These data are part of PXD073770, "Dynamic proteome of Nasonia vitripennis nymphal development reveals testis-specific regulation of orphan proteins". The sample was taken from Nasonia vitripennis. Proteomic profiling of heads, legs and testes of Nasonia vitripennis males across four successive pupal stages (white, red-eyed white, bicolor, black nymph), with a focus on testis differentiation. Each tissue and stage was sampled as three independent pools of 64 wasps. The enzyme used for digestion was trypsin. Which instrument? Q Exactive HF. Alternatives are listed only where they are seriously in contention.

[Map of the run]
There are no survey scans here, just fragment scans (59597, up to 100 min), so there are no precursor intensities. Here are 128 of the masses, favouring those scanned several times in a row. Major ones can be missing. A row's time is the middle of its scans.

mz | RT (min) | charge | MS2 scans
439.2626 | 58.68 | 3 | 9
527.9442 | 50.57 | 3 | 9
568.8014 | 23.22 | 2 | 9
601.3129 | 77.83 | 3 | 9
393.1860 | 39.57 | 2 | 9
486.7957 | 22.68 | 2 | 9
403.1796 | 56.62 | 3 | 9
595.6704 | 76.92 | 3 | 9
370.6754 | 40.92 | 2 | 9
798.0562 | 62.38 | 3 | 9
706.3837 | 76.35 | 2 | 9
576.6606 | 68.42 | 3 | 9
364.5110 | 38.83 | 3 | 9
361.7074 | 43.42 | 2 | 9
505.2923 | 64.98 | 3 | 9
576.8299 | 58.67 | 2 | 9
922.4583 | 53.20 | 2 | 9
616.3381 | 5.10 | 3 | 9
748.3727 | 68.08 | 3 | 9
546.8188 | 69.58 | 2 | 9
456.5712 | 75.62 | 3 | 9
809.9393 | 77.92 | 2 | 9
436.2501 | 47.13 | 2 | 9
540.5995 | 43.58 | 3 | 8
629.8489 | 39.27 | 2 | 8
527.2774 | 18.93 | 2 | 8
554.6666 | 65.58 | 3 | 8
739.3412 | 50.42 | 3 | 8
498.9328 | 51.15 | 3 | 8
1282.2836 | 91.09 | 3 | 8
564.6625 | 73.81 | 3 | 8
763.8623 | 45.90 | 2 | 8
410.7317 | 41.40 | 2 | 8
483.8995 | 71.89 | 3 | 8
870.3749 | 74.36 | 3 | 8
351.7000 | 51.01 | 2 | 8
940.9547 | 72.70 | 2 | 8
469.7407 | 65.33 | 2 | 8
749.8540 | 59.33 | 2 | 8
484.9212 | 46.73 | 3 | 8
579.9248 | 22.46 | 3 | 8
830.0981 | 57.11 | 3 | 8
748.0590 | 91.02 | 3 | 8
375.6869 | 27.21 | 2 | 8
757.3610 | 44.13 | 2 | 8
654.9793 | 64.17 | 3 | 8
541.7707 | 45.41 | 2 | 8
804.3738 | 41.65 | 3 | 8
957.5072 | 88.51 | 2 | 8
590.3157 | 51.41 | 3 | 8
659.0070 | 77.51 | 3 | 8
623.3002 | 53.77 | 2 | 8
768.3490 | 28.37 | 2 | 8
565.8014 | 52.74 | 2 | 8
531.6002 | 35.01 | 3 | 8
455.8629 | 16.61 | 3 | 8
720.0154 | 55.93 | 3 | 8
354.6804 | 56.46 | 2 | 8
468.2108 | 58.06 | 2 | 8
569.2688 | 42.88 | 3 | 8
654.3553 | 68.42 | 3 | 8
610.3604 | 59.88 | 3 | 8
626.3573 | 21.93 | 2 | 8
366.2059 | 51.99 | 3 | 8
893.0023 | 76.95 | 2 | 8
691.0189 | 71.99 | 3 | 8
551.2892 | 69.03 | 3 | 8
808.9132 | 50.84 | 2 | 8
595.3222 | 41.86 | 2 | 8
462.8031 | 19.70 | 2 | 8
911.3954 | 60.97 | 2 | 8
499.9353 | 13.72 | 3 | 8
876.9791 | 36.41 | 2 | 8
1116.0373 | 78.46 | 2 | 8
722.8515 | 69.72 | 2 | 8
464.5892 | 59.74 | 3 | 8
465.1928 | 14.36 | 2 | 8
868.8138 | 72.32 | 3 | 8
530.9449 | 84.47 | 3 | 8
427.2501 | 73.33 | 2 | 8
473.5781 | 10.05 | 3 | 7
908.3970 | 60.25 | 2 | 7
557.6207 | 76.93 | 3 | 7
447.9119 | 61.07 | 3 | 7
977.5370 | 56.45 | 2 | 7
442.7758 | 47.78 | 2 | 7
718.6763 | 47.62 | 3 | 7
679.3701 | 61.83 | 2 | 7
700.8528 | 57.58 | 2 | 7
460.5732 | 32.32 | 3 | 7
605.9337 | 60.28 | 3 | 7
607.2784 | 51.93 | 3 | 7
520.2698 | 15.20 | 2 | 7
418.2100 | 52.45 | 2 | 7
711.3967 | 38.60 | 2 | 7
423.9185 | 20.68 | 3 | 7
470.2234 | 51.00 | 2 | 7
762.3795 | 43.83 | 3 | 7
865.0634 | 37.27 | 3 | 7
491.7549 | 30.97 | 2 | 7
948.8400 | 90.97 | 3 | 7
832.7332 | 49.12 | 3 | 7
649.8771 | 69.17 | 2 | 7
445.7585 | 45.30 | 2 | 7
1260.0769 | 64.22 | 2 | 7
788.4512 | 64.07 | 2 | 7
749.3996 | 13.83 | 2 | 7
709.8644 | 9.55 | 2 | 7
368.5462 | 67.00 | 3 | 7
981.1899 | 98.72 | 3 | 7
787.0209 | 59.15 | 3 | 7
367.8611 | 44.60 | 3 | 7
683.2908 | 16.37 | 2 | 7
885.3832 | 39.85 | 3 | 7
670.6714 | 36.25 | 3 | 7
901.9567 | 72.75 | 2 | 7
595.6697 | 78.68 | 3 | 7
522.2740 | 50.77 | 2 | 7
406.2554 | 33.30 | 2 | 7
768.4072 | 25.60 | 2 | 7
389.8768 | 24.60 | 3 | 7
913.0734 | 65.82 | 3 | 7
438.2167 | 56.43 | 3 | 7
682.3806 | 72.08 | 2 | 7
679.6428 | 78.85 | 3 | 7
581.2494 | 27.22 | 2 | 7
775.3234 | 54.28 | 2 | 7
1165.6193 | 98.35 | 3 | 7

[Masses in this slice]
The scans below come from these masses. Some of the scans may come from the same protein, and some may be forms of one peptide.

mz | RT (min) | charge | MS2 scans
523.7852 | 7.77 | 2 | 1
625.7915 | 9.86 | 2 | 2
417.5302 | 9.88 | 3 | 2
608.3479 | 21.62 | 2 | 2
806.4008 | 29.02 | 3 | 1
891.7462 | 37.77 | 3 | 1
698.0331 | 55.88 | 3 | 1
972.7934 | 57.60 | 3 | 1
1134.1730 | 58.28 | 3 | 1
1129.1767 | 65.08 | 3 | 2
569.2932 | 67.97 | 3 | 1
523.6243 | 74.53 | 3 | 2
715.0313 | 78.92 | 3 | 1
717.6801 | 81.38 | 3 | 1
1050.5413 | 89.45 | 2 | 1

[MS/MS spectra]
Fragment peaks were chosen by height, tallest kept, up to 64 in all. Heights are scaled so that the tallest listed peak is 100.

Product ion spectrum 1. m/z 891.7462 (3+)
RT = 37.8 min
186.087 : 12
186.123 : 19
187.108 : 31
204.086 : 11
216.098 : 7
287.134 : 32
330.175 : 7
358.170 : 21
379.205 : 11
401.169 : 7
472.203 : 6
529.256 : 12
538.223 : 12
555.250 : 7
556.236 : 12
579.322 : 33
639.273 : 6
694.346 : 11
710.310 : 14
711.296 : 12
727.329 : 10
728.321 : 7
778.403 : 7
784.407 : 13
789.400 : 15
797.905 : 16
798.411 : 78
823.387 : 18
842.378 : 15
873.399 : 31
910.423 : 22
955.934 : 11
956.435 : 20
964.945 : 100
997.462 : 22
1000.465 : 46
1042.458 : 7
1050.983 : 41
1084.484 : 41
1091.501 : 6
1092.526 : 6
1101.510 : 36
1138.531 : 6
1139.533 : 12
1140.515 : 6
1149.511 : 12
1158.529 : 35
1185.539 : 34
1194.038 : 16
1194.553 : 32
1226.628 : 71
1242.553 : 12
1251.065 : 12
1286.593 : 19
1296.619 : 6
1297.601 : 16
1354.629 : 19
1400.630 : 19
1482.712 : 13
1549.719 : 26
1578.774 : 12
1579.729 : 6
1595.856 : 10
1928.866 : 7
Proposed peptide: TANANTTAPTSDKNTTSSSEDSLFGR
Chance of being right: 99%
From: BTB domain-containing protein (A0A7M7Q8P1)
Identified fragments: internal AN (186.087); internal NT (216.098); b3 (287.134); a4 (330.175); b4 (358.170); y3 (379.205); internal PTSDK (529.256); b6-H2O (555.250); b6-NH3 (556.236); y5 (579.322); y6 (694.346); b8-H2O (727.329); b8-NH3 (728.321); y7 (823.387); b18-H2O++ (873.399); y8 (910.423); y18-H2O++ (955.934); y18-NH3++ (956.435); y18++ (964.945); y9 (997.462); y19++ (1000.465); y20-NH3++ (1042.458); y20++ (1050.983); y10 (1084.484); y21-H2O++ (1092.526); y21++ (1101.510); y22-H2O++ (1149.511); y22++ (1158.529); y11 (1185.539); y23++ (1194.038); y24-NH3++ (1242.553); y24++ (1251.065); y12 (1286.593); y13 (1400.630); y18 (1928.866)

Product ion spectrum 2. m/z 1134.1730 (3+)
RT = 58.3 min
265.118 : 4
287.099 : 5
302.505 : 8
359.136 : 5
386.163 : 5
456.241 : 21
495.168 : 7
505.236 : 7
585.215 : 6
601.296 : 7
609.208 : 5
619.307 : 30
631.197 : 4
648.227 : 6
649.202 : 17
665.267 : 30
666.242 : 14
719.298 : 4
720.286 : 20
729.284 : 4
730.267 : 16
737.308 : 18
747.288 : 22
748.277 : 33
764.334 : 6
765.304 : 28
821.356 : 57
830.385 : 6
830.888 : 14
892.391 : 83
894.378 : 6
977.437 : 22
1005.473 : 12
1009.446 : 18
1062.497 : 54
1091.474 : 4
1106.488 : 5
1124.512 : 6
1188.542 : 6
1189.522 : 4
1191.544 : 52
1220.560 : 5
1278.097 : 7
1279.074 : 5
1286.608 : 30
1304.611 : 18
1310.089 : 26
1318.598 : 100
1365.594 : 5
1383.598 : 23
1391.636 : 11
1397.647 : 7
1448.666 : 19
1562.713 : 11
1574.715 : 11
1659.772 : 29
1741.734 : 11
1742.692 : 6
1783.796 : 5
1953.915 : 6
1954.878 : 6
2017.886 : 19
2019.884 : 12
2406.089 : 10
Proposed peptide: YTDDNGVPTEKYPM[+15.9949]NPNGSIEGIAGVC[+57.0215]SADGR
Chance of being right: 99%
From: Phosphoribosylformylglycinamidine synthase (A0A7M7QV66)
Identified fragments: b2 (265.118); internal DNG (287.099); internal PM[+15.9949]N (359.136); internal DNGV (386.163); internal PTEK (456.241); b4 (495.168); y5 (505.236); b5 (609.208); internal PTEKY (619.307); b6-H2O (648.227); b6-NH3 (649.202); y6 (665.267); b6 (666.242); a7 (737.308); b7-H2O (747.288); b7-NH3 (748.277); y7 (764.334); b7 (765.304); y8 (821.356); y17++ (830.385); y9 (892.391); y10 (1005.473); y20++ (1009.446); y11 (1062.497); b22-H2O++ (1189.522); y12 (1191.544); b11 (1220.560); y13-H2O (1286.608); y13 (1304.611); b25-H2O++ (1310.089); y25++ (1318.598); b12-H2O (1365.594); b12 (1383.598); y14 (1391.636); y15 (1448.666); y16 (1562.713); y17 (1659.772); b15 (1741.734); y20 (2017.886)

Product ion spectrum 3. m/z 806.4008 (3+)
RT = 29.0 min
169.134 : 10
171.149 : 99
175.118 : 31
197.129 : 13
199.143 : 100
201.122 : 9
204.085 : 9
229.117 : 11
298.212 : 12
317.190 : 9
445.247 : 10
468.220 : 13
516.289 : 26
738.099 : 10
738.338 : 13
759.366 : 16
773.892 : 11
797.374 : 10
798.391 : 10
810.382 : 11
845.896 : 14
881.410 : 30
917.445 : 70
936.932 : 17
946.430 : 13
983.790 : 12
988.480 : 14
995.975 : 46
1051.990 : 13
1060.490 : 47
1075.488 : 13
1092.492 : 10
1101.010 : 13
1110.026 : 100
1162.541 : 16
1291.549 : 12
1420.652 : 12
Proposed peptide: VVVETQAAAEKESSAGTNEAQAAR
Chance of being right: 99%
From: Apical junction molecule ajm1 alpha/beta domain-containing protein (A0A7M7Q0J6)
Identified fragments: a2 (171.149); y1 (175.118); b2 (199.143); internal VE-CO (201.122); internal VE (229.117); b3 (298.212); y3 (317.190); y4 (445.247); y5 (516.289); y7 (759.366); y16++ (810.382); y17++ (845.896); y18++ (881.410); y9 (917.445); y19-NH3++ (936.932); y10 (988.480); y20++ (995.975); y21-NH3++ (1051.990); y21++ (1060.490); y22-H2O++ (1101.010); y22++ (1110.026); y12 (1162.541)

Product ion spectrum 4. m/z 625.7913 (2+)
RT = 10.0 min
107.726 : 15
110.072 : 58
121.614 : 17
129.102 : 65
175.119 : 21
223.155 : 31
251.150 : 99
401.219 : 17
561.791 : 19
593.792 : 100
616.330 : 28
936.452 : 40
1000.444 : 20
Proposed peptide: HLAM[+15.9949]M[+15.9949]PHPER
Chance of being right: 90%
From: Phosphoribosylformylglycinamidine synthase (A0A7M7QV66)
Identified fragments: immonium H (110.072); y1 (175.119); a2 (223.155); b2 (251.150); y3 (401.219); precursor-CH4SO++ (593.792); y8 (1000.444)

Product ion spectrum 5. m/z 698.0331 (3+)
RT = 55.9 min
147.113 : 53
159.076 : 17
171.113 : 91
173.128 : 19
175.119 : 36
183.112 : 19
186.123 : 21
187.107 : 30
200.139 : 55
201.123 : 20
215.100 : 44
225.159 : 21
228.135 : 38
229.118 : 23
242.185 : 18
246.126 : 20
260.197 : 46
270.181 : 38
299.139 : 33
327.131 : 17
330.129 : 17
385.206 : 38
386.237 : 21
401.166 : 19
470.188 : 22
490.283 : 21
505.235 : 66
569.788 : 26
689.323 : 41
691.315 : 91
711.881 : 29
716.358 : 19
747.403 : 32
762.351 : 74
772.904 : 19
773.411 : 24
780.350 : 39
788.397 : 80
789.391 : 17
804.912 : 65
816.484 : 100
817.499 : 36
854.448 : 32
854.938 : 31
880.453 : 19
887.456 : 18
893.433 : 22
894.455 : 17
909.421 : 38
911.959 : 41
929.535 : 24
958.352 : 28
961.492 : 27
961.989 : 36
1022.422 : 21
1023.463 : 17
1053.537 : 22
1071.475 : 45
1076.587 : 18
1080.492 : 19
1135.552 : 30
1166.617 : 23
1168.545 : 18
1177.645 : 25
Proposed peptide: GIVDVDASSATM[+15.9949]LPTKTEIK
Chance of being right: 99%
From: Cysteine and histidine-rich domain-containing protein (A0A7M6UVB2)
Identified fragments: y1 (147.113); b2 (171.113); a3 (242.185); y2 (260.197); b3 (270.181); internal DVD (330.129); b4 (385.206); internal DVDA (401.166); y4 (490.283); y13++ (711.881); y14++ (747.403); y15++ (804.912); y7 (816.484); y16++ (854.448); y17++ (911.959); y18++ (961.492); y18++ isotope (961.989); y10 (1177.645)
Likely also present: LDSGNFAWGSEGR [z=2] - y1 (175.119); b2 (229.118); y5 (505.235); y6 (691.315); y7 (762.351); y8 (909.421); y9 (1023.463); y10 (1080.492)

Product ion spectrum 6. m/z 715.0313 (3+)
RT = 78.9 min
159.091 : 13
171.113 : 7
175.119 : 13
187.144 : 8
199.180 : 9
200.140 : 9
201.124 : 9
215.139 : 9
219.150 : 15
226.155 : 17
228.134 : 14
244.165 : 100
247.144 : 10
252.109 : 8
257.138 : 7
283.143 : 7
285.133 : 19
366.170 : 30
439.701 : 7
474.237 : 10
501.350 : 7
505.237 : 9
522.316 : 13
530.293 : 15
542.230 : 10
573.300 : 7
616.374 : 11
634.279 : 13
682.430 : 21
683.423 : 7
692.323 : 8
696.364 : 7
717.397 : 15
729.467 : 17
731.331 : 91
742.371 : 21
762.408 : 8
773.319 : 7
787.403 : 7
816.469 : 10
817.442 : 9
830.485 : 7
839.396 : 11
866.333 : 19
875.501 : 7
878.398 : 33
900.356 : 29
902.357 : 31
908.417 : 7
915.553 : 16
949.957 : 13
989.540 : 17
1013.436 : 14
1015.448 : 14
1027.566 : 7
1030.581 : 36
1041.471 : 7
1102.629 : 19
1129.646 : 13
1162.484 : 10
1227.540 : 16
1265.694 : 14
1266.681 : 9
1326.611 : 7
Proposed peptide: LNPVHLTVDLYFPEENSR
Chance of being right: 90%
From: Cysteine and histidine-rich domain-containing protein (A0A7M6UVB2)
Identified fragments: y1 (175.119); a2 (200.140); b2 (228.134); y6++ (366.170); y7++ (439.701); y4 (505.237); y5 (634.279); y6 (731.331); y7 (878.398); y16-NH3++ (949.957); b9 (989.540); y8 (1041.471); b10 (1102.629); b11 (1265.694)
Likely also present: KIGDDYFC[+57.0215]YITDC[+57.0215]MDPK [z=3] - y2 (244.165); b6 (692.323); b7 (839.396); y7 (866.333); b9 (1162.484)

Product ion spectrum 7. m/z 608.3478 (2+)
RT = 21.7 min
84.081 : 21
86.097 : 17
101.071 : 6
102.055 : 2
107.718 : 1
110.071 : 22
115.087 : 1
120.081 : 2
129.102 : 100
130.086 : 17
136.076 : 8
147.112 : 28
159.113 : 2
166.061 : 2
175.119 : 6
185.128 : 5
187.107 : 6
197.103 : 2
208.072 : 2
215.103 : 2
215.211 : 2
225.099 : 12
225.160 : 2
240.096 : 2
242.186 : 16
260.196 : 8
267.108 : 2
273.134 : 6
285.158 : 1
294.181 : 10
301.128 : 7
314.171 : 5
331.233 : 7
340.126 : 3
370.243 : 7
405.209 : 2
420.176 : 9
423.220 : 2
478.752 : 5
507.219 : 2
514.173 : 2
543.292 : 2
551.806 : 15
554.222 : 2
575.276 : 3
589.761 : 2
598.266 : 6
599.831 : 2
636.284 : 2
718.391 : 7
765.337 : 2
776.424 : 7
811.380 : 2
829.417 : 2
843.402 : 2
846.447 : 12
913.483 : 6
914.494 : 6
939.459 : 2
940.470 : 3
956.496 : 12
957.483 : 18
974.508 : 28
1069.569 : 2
Proposed peptide: LKQQNC[+57.0215]LAIK
Chance of being right: 99%
From: Phosphoribosylformylglycinamidine synthase (A0A7M7QV66)
Identified fragments: immonium K-NH3 (84.081); immonium L/I (86.097); immonium Q (101.071); y1-H2O (129.102); y1-NH3 (130.086); y1 (147.112); internal LA (185.128); b2-NH3 (225.160); b2 (242.186); y2 (260.196); y3 (331.233); b3 (370.243); b8++ (478.752); y9-NH3++ (543.292); y9++ (551.806); precursor-NH3++ (599.831); y6 (718.391); y7-NH3 (829.417); y7 (846.447); b8 (956.496); y8-NH3 (957.483); y8 (974.508); b9 (1069.569)

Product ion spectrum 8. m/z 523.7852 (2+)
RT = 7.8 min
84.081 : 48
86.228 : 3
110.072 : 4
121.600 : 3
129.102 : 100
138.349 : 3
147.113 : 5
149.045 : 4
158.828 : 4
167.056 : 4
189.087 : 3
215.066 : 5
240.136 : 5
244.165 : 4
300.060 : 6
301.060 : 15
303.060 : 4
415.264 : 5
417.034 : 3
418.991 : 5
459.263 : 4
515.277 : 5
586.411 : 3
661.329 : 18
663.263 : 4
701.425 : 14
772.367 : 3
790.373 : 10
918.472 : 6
Proposed peptide: KKEPGSWSK
Chance of being right: 99%
From: Cysteine and histidine-rich domain-containing protein (A0A7M6UVB2)
Identified fragments: immonium K-NH3 (84.081); y1-H2O (129.102); y1 (147.113); precursor-NH3++ (515.277); y6 (661.329); y7-H2O (772.367); y7 (790.373); y8 (918.472)

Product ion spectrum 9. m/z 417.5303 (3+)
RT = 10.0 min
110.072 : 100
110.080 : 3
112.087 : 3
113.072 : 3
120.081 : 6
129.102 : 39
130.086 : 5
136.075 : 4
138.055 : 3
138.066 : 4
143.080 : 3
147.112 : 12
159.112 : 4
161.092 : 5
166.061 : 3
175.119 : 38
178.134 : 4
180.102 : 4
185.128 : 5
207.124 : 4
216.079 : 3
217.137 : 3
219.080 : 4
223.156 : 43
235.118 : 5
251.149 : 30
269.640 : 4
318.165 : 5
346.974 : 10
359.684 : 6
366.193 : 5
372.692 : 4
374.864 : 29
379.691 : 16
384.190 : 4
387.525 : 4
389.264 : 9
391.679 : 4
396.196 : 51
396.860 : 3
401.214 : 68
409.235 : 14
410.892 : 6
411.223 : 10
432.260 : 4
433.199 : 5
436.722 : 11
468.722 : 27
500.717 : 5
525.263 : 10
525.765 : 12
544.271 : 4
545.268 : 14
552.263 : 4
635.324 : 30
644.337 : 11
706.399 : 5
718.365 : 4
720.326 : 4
Same neutral mass as scan 4, in a different charge state and at about the same time. The peaks in common include scan 4's b2, y1 and y3.
Proposed peptide: HLAM[+15.9949]M[+15.9949]PHPER
Chance of being right: 99%
From: Phosphoribosylformylglycinamidine synthase (A0A7M7QV66)
Identified fragments: immonium H (110.072); immonium R-NH3 (112.087); y1 (175.119); internal LA (185.128); internal AM[+15.9949] (219.080); a2 (223.156); b4++ (235.118); b2 (251.149); y4++ (269.640); y5++ (318.165); y6-CH4SO++ (359.684); y3-NH3 (384.190); y6++ (391.679); precursor-CH4SO+++ (396.196); y3 (401.214); y8-CH4SO++ (468.722); y8++ (500.717); y5 (635.324); y6-CH4SO (718.365)

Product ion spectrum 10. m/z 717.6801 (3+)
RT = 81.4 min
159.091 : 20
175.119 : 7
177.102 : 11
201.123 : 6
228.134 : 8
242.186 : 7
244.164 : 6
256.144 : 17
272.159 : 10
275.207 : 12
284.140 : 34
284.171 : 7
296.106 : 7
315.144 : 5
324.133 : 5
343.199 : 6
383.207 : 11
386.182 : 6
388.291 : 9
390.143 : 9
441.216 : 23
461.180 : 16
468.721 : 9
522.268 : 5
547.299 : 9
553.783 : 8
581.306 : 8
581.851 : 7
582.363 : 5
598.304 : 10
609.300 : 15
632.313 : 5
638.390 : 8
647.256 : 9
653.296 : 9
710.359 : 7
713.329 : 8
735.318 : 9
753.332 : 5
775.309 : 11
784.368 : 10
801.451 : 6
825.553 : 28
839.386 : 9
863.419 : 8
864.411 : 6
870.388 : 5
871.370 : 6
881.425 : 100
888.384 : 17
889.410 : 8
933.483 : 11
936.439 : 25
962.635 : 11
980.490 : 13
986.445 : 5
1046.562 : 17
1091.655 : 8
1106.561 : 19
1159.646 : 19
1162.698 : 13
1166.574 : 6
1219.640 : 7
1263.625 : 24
Proposed peptide: C[+57.0215]TQAWQLPWVPADWQHK
Chance of being right: 99%
From: Phosphoribosylformylglycinamidine synthase (A0A7M7QV66)
Identified fragments: immonium W (159.091); y2 (284.171); internal PWV (383.207); internal QAW (386.182); b3 (390.143); y7++ (441.216); b4 (461.180); y4 (598.304); y10++ (632.313); b5 (647.256); y5 (713.329); internal PADWQH (735.318); b6 (775.309); y6 (784.368); y7-H2O (863.419); y7-NH3 (864.411); b7-H2O (870.388); b7-NH3 (871.370); y7 (881.425); y8 (980.490); y9 (1166.574); y10 (1263.625)

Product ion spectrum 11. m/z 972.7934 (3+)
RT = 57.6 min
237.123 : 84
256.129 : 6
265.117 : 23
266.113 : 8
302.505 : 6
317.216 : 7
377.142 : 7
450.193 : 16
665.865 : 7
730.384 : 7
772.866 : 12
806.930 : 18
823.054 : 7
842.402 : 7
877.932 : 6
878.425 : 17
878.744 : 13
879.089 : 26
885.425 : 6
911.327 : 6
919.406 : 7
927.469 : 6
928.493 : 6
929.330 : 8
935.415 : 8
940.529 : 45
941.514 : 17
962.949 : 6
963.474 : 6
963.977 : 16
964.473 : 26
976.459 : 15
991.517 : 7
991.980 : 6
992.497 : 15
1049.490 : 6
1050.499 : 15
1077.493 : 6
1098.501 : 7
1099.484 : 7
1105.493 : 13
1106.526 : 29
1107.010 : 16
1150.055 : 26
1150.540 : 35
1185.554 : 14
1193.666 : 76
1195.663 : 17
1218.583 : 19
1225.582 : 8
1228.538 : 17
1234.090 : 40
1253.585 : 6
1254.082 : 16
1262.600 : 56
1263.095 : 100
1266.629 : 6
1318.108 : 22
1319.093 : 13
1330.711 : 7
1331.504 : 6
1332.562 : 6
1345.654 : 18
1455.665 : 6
Proposed peptide: TYQGPASNDEVC[+57.0215]TYHPGVPIFHEGLK
Chance of being right: 99%
From: Cysteine and histidine-rich domain-containing protein (A0A7M6UVB2)
Identified fragments: a2 (237.123); internal PAS (256.129); b2 (265.117); y3 (317.216); b4 (450.193); y12++ (665.865); y6 (730.384); y15++ (877.932); y16++ (927.469); y8 (940.529); y17++ (991.980); y18++ (1049.490); y19++ (1106.526); y20++ (1150.055); y21++ (1185.554); y11 (1193.666); y22-NH3++ (1225.582); y22++ (1234.090); y23-H2O++ (1253.585); y23-NH3++ (1254.082); y23++ (1262.600); y23++ isotope (1263.095); y24-NH3++ (1318.108); y12 (1330.711)

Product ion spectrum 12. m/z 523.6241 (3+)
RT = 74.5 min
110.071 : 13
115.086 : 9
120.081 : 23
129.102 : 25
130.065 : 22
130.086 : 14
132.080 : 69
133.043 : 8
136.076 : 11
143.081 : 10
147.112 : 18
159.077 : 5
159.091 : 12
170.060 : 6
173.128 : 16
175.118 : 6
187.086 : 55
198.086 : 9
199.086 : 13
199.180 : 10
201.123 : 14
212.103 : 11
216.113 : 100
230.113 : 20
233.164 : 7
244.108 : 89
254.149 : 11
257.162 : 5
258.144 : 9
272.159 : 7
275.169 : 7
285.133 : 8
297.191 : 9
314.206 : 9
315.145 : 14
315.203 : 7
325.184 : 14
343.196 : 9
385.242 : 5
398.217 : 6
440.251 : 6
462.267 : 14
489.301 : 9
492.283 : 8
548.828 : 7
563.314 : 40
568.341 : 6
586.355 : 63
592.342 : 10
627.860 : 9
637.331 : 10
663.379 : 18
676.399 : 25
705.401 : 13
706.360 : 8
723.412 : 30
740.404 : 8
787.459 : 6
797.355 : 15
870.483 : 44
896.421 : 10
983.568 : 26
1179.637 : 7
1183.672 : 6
Proposed peptide: GWAASLLFHPTLQK
Chance of being right: 99%
From: Phosphoribosylformylglycinamidine synthase (A0A7M7QV66)
Identified fragments: immonium H (110.071); internal AA-CO (115.086); immonium F (120.081); y1-H2O (129.102); y1-NH3 (130.086); internal AA (143.081); y1 (147.112); internal AS (159.077); immonium W (159.091); internal AAS-H2O (212.103); a2 (216.113); internal AAS (230.113); b2 (244.108); internal ASL-H2O (254.149); y2-H2O (257.162); y2-NH3 (258.144); internal ASL (272.159); y2 (275.169); internal FH (285.133); internal SLL (314.206); b3 (315.145); internal TLQ-H2O (325.184); internal TLQ (343.196); internal ASLL (385.242); internal LFH (398.217); internal PTLQ (440.251); y4 (489.301); y8++ (492.283); y9++ (548.828); y5-H2O (568.341); y5 (586.355); y10++ (592.342); y11++ (627.860); y12++ (663.379); y6-H2O (705.401); y6 (723.412); y7 (870.483); y8 (983.568); y10 (1183.672)
Likely also present: SLHDALC[+57.0215]VLTSTVR [z=3] - y1 (175.118); b2 (201.123); y4 (462.267); y5 (563.314); b6 (637.331); y6 (676.399); b7 (797.355); b8 (896.421)

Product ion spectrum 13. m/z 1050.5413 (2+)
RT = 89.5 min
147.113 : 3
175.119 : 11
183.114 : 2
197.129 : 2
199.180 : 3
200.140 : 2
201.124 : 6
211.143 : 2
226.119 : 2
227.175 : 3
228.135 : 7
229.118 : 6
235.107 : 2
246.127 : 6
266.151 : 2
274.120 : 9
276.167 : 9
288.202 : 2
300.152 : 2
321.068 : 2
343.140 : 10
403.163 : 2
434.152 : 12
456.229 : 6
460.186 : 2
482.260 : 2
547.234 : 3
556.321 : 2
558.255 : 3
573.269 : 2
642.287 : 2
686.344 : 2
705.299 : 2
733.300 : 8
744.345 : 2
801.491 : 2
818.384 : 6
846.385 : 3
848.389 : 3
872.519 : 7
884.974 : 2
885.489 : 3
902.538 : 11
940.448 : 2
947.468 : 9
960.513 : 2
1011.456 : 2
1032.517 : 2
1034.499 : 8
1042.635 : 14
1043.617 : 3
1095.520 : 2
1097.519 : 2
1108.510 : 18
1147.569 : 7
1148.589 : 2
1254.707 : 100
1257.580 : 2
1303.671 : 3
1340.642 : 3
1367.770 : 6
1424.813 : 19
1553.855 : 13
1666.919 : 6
Proposed peptide: LC[+57.0215]C[+57.0215]IEGLPDGIASALELIR
Chance of being right: 99%
From: K Homology domain-containing protein (100117290, A0A7M7H9X5)
Identified fragments: y1 (175.119); internal LI-CO (199.180); internal LP (211.143); internal LI (227.175); a2 (246.127); b2 (274.120); y2 (288.202); internal C[+57.0215]C[+57.0215] (321.068); internal C[+57.0215]IE (403.163); b3 (434.152); internal C[+57.0215]IEG (460.186); b4 (547.234); b6 (733.300); y7 (801.491); a7 (818.384); b7 (846.385); y8 (872.519); y10 (1042.635); y12 (1254.707); y13 (1367.770); y14 (1424.813); y15 (1553.855); y16 (1666.919)

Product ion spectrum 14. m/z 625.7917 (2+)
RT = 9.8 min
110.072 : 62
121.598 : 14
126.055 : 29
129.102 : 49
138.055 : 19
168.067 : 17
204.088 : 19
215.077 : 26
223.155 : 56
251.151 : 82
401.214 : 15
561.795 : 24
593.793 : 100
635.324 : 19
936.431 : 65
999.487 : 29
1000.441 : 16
The same neutral mass as scan 9, in a different charge state and at about the same time. The peaks in common include scan 9's b2, y3 and y5.
Proposed peptide: HLAM[+15.9949]M[+15.9949]PHPER
Chance of being right: 90%
From: Phosphoribosylformylglycinamidine synthase (A0A7M7QV66)
Identified fragments: immonium H (110.072); a2 (223.155); b2 (251.151); y3 (401.214); precursor-CH4SO++ (593.793); y5 (635.324); y8-CH4SO (936.431); y8 (1000.441)

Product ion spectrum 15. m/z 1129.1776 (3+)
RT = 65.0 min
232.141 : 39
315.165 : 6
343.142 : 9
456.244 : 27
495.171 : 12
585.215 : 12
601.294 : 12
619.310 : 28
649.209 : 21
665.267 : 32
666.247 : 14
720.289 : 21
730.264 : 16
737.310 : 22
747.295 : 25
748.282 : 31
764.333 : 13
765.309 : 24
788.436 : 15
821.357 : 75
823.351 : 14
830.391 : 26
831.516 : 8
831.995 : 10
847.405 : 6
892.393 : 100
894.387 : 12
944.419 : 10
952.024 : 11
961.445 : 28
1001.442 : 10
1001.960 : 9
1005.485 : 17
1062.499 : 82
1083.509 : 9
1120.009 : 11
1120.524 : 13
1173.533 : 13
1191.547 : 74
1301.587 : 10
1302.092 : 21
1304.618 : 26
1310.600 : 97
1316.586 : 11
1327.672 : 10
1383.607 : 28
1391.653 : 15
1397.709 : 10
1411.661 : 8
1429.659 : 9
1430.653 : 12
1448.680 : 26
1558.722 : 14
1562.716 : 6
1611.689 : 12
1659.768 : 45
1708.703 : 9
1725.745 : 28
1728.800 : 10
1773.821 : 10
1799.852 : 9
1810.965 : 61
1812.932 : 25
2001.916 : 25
Proposed peptide: YTDDNGVPTEKYPMNPNGSIEGIAGVC[+57.0215]SADGR at M+1
Chance of being right: 99%
From: Phosphoribosylformylglycinamidine synthase (A0A7M7QV66)
Identified fragments: y2 (232.141); internal PMN (343.142); internal PTEK (456.244); b4 (495.171); internal PTEKY (619.310); b6-NH3 (649.209); y6 (665.267); b6 (666.247); a7 (737.310); b7-H2O (747.295); b7-NH3 (748.282); y7 (764.333); b7 (765.309); y8 (821.357); y17++ (830.391); y9 (892.393); y19-NH3++ (944.419); y20++ (1001.442); y10 (1005.485); y11 (1062.499); y12-H2O (1173.533); y12 (1191.547); y25-H2O++ (1301.587); b25-H2O++ (1302.092); y13 (1304.618); y25++ (1310.600); b12 (1383.607); y14 (1391.653); y15-H2O (1430.653); y15 (1448.680); y16 (1562.716); b14 (1611.689); y17 (1659.768); b15-NH3 (1708.703); b15 (1725.745); y18 (1773.821); y20 (2001.916)

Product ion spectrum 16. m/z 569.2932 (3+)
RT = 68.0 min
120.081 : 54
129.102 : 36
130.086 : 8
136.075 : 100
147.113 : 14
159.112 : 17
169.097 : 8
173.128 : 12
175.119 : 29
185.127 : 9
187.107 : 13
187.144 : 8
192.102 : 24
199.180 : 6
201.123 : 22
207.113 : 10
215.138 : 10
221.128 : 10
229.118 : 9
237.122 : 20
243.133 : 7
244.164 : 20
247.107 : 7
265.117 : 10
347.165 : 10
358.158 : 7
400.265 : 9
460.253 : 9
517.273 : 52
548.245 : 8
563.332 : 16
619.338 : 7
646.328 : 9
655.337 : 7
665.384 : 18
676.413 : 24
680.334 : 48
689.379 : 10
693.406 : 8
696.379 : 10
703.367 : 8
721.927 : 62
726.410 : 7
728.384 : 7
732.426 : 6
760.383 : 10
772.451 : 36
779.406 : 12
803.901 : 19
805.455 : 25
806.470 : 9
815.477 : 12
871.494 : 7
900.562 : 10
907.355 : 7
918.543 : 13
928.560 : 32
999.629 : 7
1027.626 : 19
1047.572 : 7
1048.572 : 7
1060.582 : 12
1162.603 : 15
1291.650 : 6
Proposed peptide: VSDLEDELELYRPK
Chance of being right: 99%
From: RILP-like protein homolog (100116097, A0A7M7G9Q2)
Identified fragments: y1-H2O (129.102); y1-NH3 (130.086); immonium Y (136.075); y1 (147.113); a2 (159.112); b2-H2O (169.097); b2 (187.107); y2 (244.164); internal DLE (358.158); y3 (400.265); y4 (563.332); y10++ (646.328); y5 (676.413); y12++ (760.383); y13++ (803.901); y6 (805.455); y7 (918.543); y8 (1047.572); y8 isotope (1048.572); y9 (1162.603); y10 (1291.650)
Likely also present: YTILRPAIVYGIGDR [z=3] - y1 (175.119); b2 (265.117); y3 (347.165); y4 (460.253); y5 (517.273); y6 (680.334); y7 (779.406); b7 (815.477); b8 (928.560); b9 (1027.626); y10 (1060.582)

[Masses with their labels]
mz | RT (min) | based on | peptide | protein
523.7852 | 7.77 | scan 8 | KKEPGSWSK | Cysteine and histidine-rich domain-containing protein (A0A7M6UVB2)
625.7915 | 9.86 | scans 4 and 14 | HLAM[+15.9949]M[+15.9949]PHPER | Phosphoribosylformylglycinamidine synthase (A0A7M7QV66)
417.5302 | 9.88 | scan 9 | HLAM[+15.9949]M[+15.9949]PHPER | Phosphoribosylformylglycinamidine synthase (A0A7M7QV66)
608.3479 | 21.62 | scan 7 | LKQQNC[+57.0215]LAIK | Phosphoribosylformylglycinamidine synthase (A0A7M7QV66)
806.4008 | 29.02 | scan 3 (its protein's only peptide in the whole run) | VVVETQAAAEKESSAGTNEAQAAR | Apical junction molecule ajm1 alpha/beta domain-containing protein (A0A7M7Q0J6) (rests on one peptide)
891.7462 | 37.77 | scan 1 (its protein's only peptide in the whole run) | TANANTTAPTSDKNTTSSSEDSLFGR | BTB domain-containing protein (A0A7M7Q8P1) (rests on one peptide)
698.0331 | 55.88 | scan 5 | GIVDVDASSATM[+15.9949]LPTKTEIK | Cysteine and histidine-rich domain-containing protein (A0A7M6UVB2)
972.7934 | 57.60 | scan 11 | TYQGPASNDEVC[+57.0215]TYHPGVPIFHEGLK | Cysteine and histidine-rich domain-containing protein (A0A7M6UVB2)
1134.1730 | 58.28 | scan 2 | YTDDNGVPTEKYPM[+15.9949]NPNGSIEGIAGVC[+57.0215]SADGR | Phosphoribosylformylglycinamidine synthase (A0A7M7QV66)
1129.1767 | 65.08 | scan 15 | YTDDNGVPTEKYPMNPNGSIEGIAGVC[+57.0215]SADGR at M+1 | Phosphoribosylformylglycinamidine synthase (A0A7M7QV66)
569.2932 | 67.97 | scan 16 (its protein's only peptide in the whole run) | VSDLEDELELYRPK | RILP-like protein homolog (A0A7M7G9Q2) (rests on one peptide)
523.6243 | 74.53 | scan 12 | GWAASLLFHPTLQK | Phosphoribosylformylglycinamidine synthase (A0A7M7QV66)
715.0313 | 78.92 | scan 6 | LNPVHLTVDLYFPEENSR | Cysteine and histidine-rich domain-containing protein (A0A7M6UVB2)
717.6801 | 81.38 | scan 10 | C[+57.0215]TQAWQLPWVPADWQHK | Phosphoribosylformylglycinamidine synthase (A0A7M7QV66)
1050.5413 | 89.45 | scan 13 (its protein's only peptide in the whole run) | LC[+57.0215]C[+57.0215]IEGLPDGIASALELIR | K Homology domain-containing protein (A0A7M7H9X5) (rests on one peptide)

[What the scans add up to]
- Scans 2, 4, 7, 9, 10, 12, 14 and 15: 5 peptides of Phosphoribosylformylglycinamidine synthase (A0A7M7QV66). These scans cover residues 1128-1141 and 1237-1305 of its 1324 residues.
- Scans 5, 6, 8 and 11: 4 peptides of Cysteine and histidine-rich domain-containing protein (A0A7M6UVB2). These scans cover residues 158-183, 252-269, 278-297 and 300-308 of its 340 residues.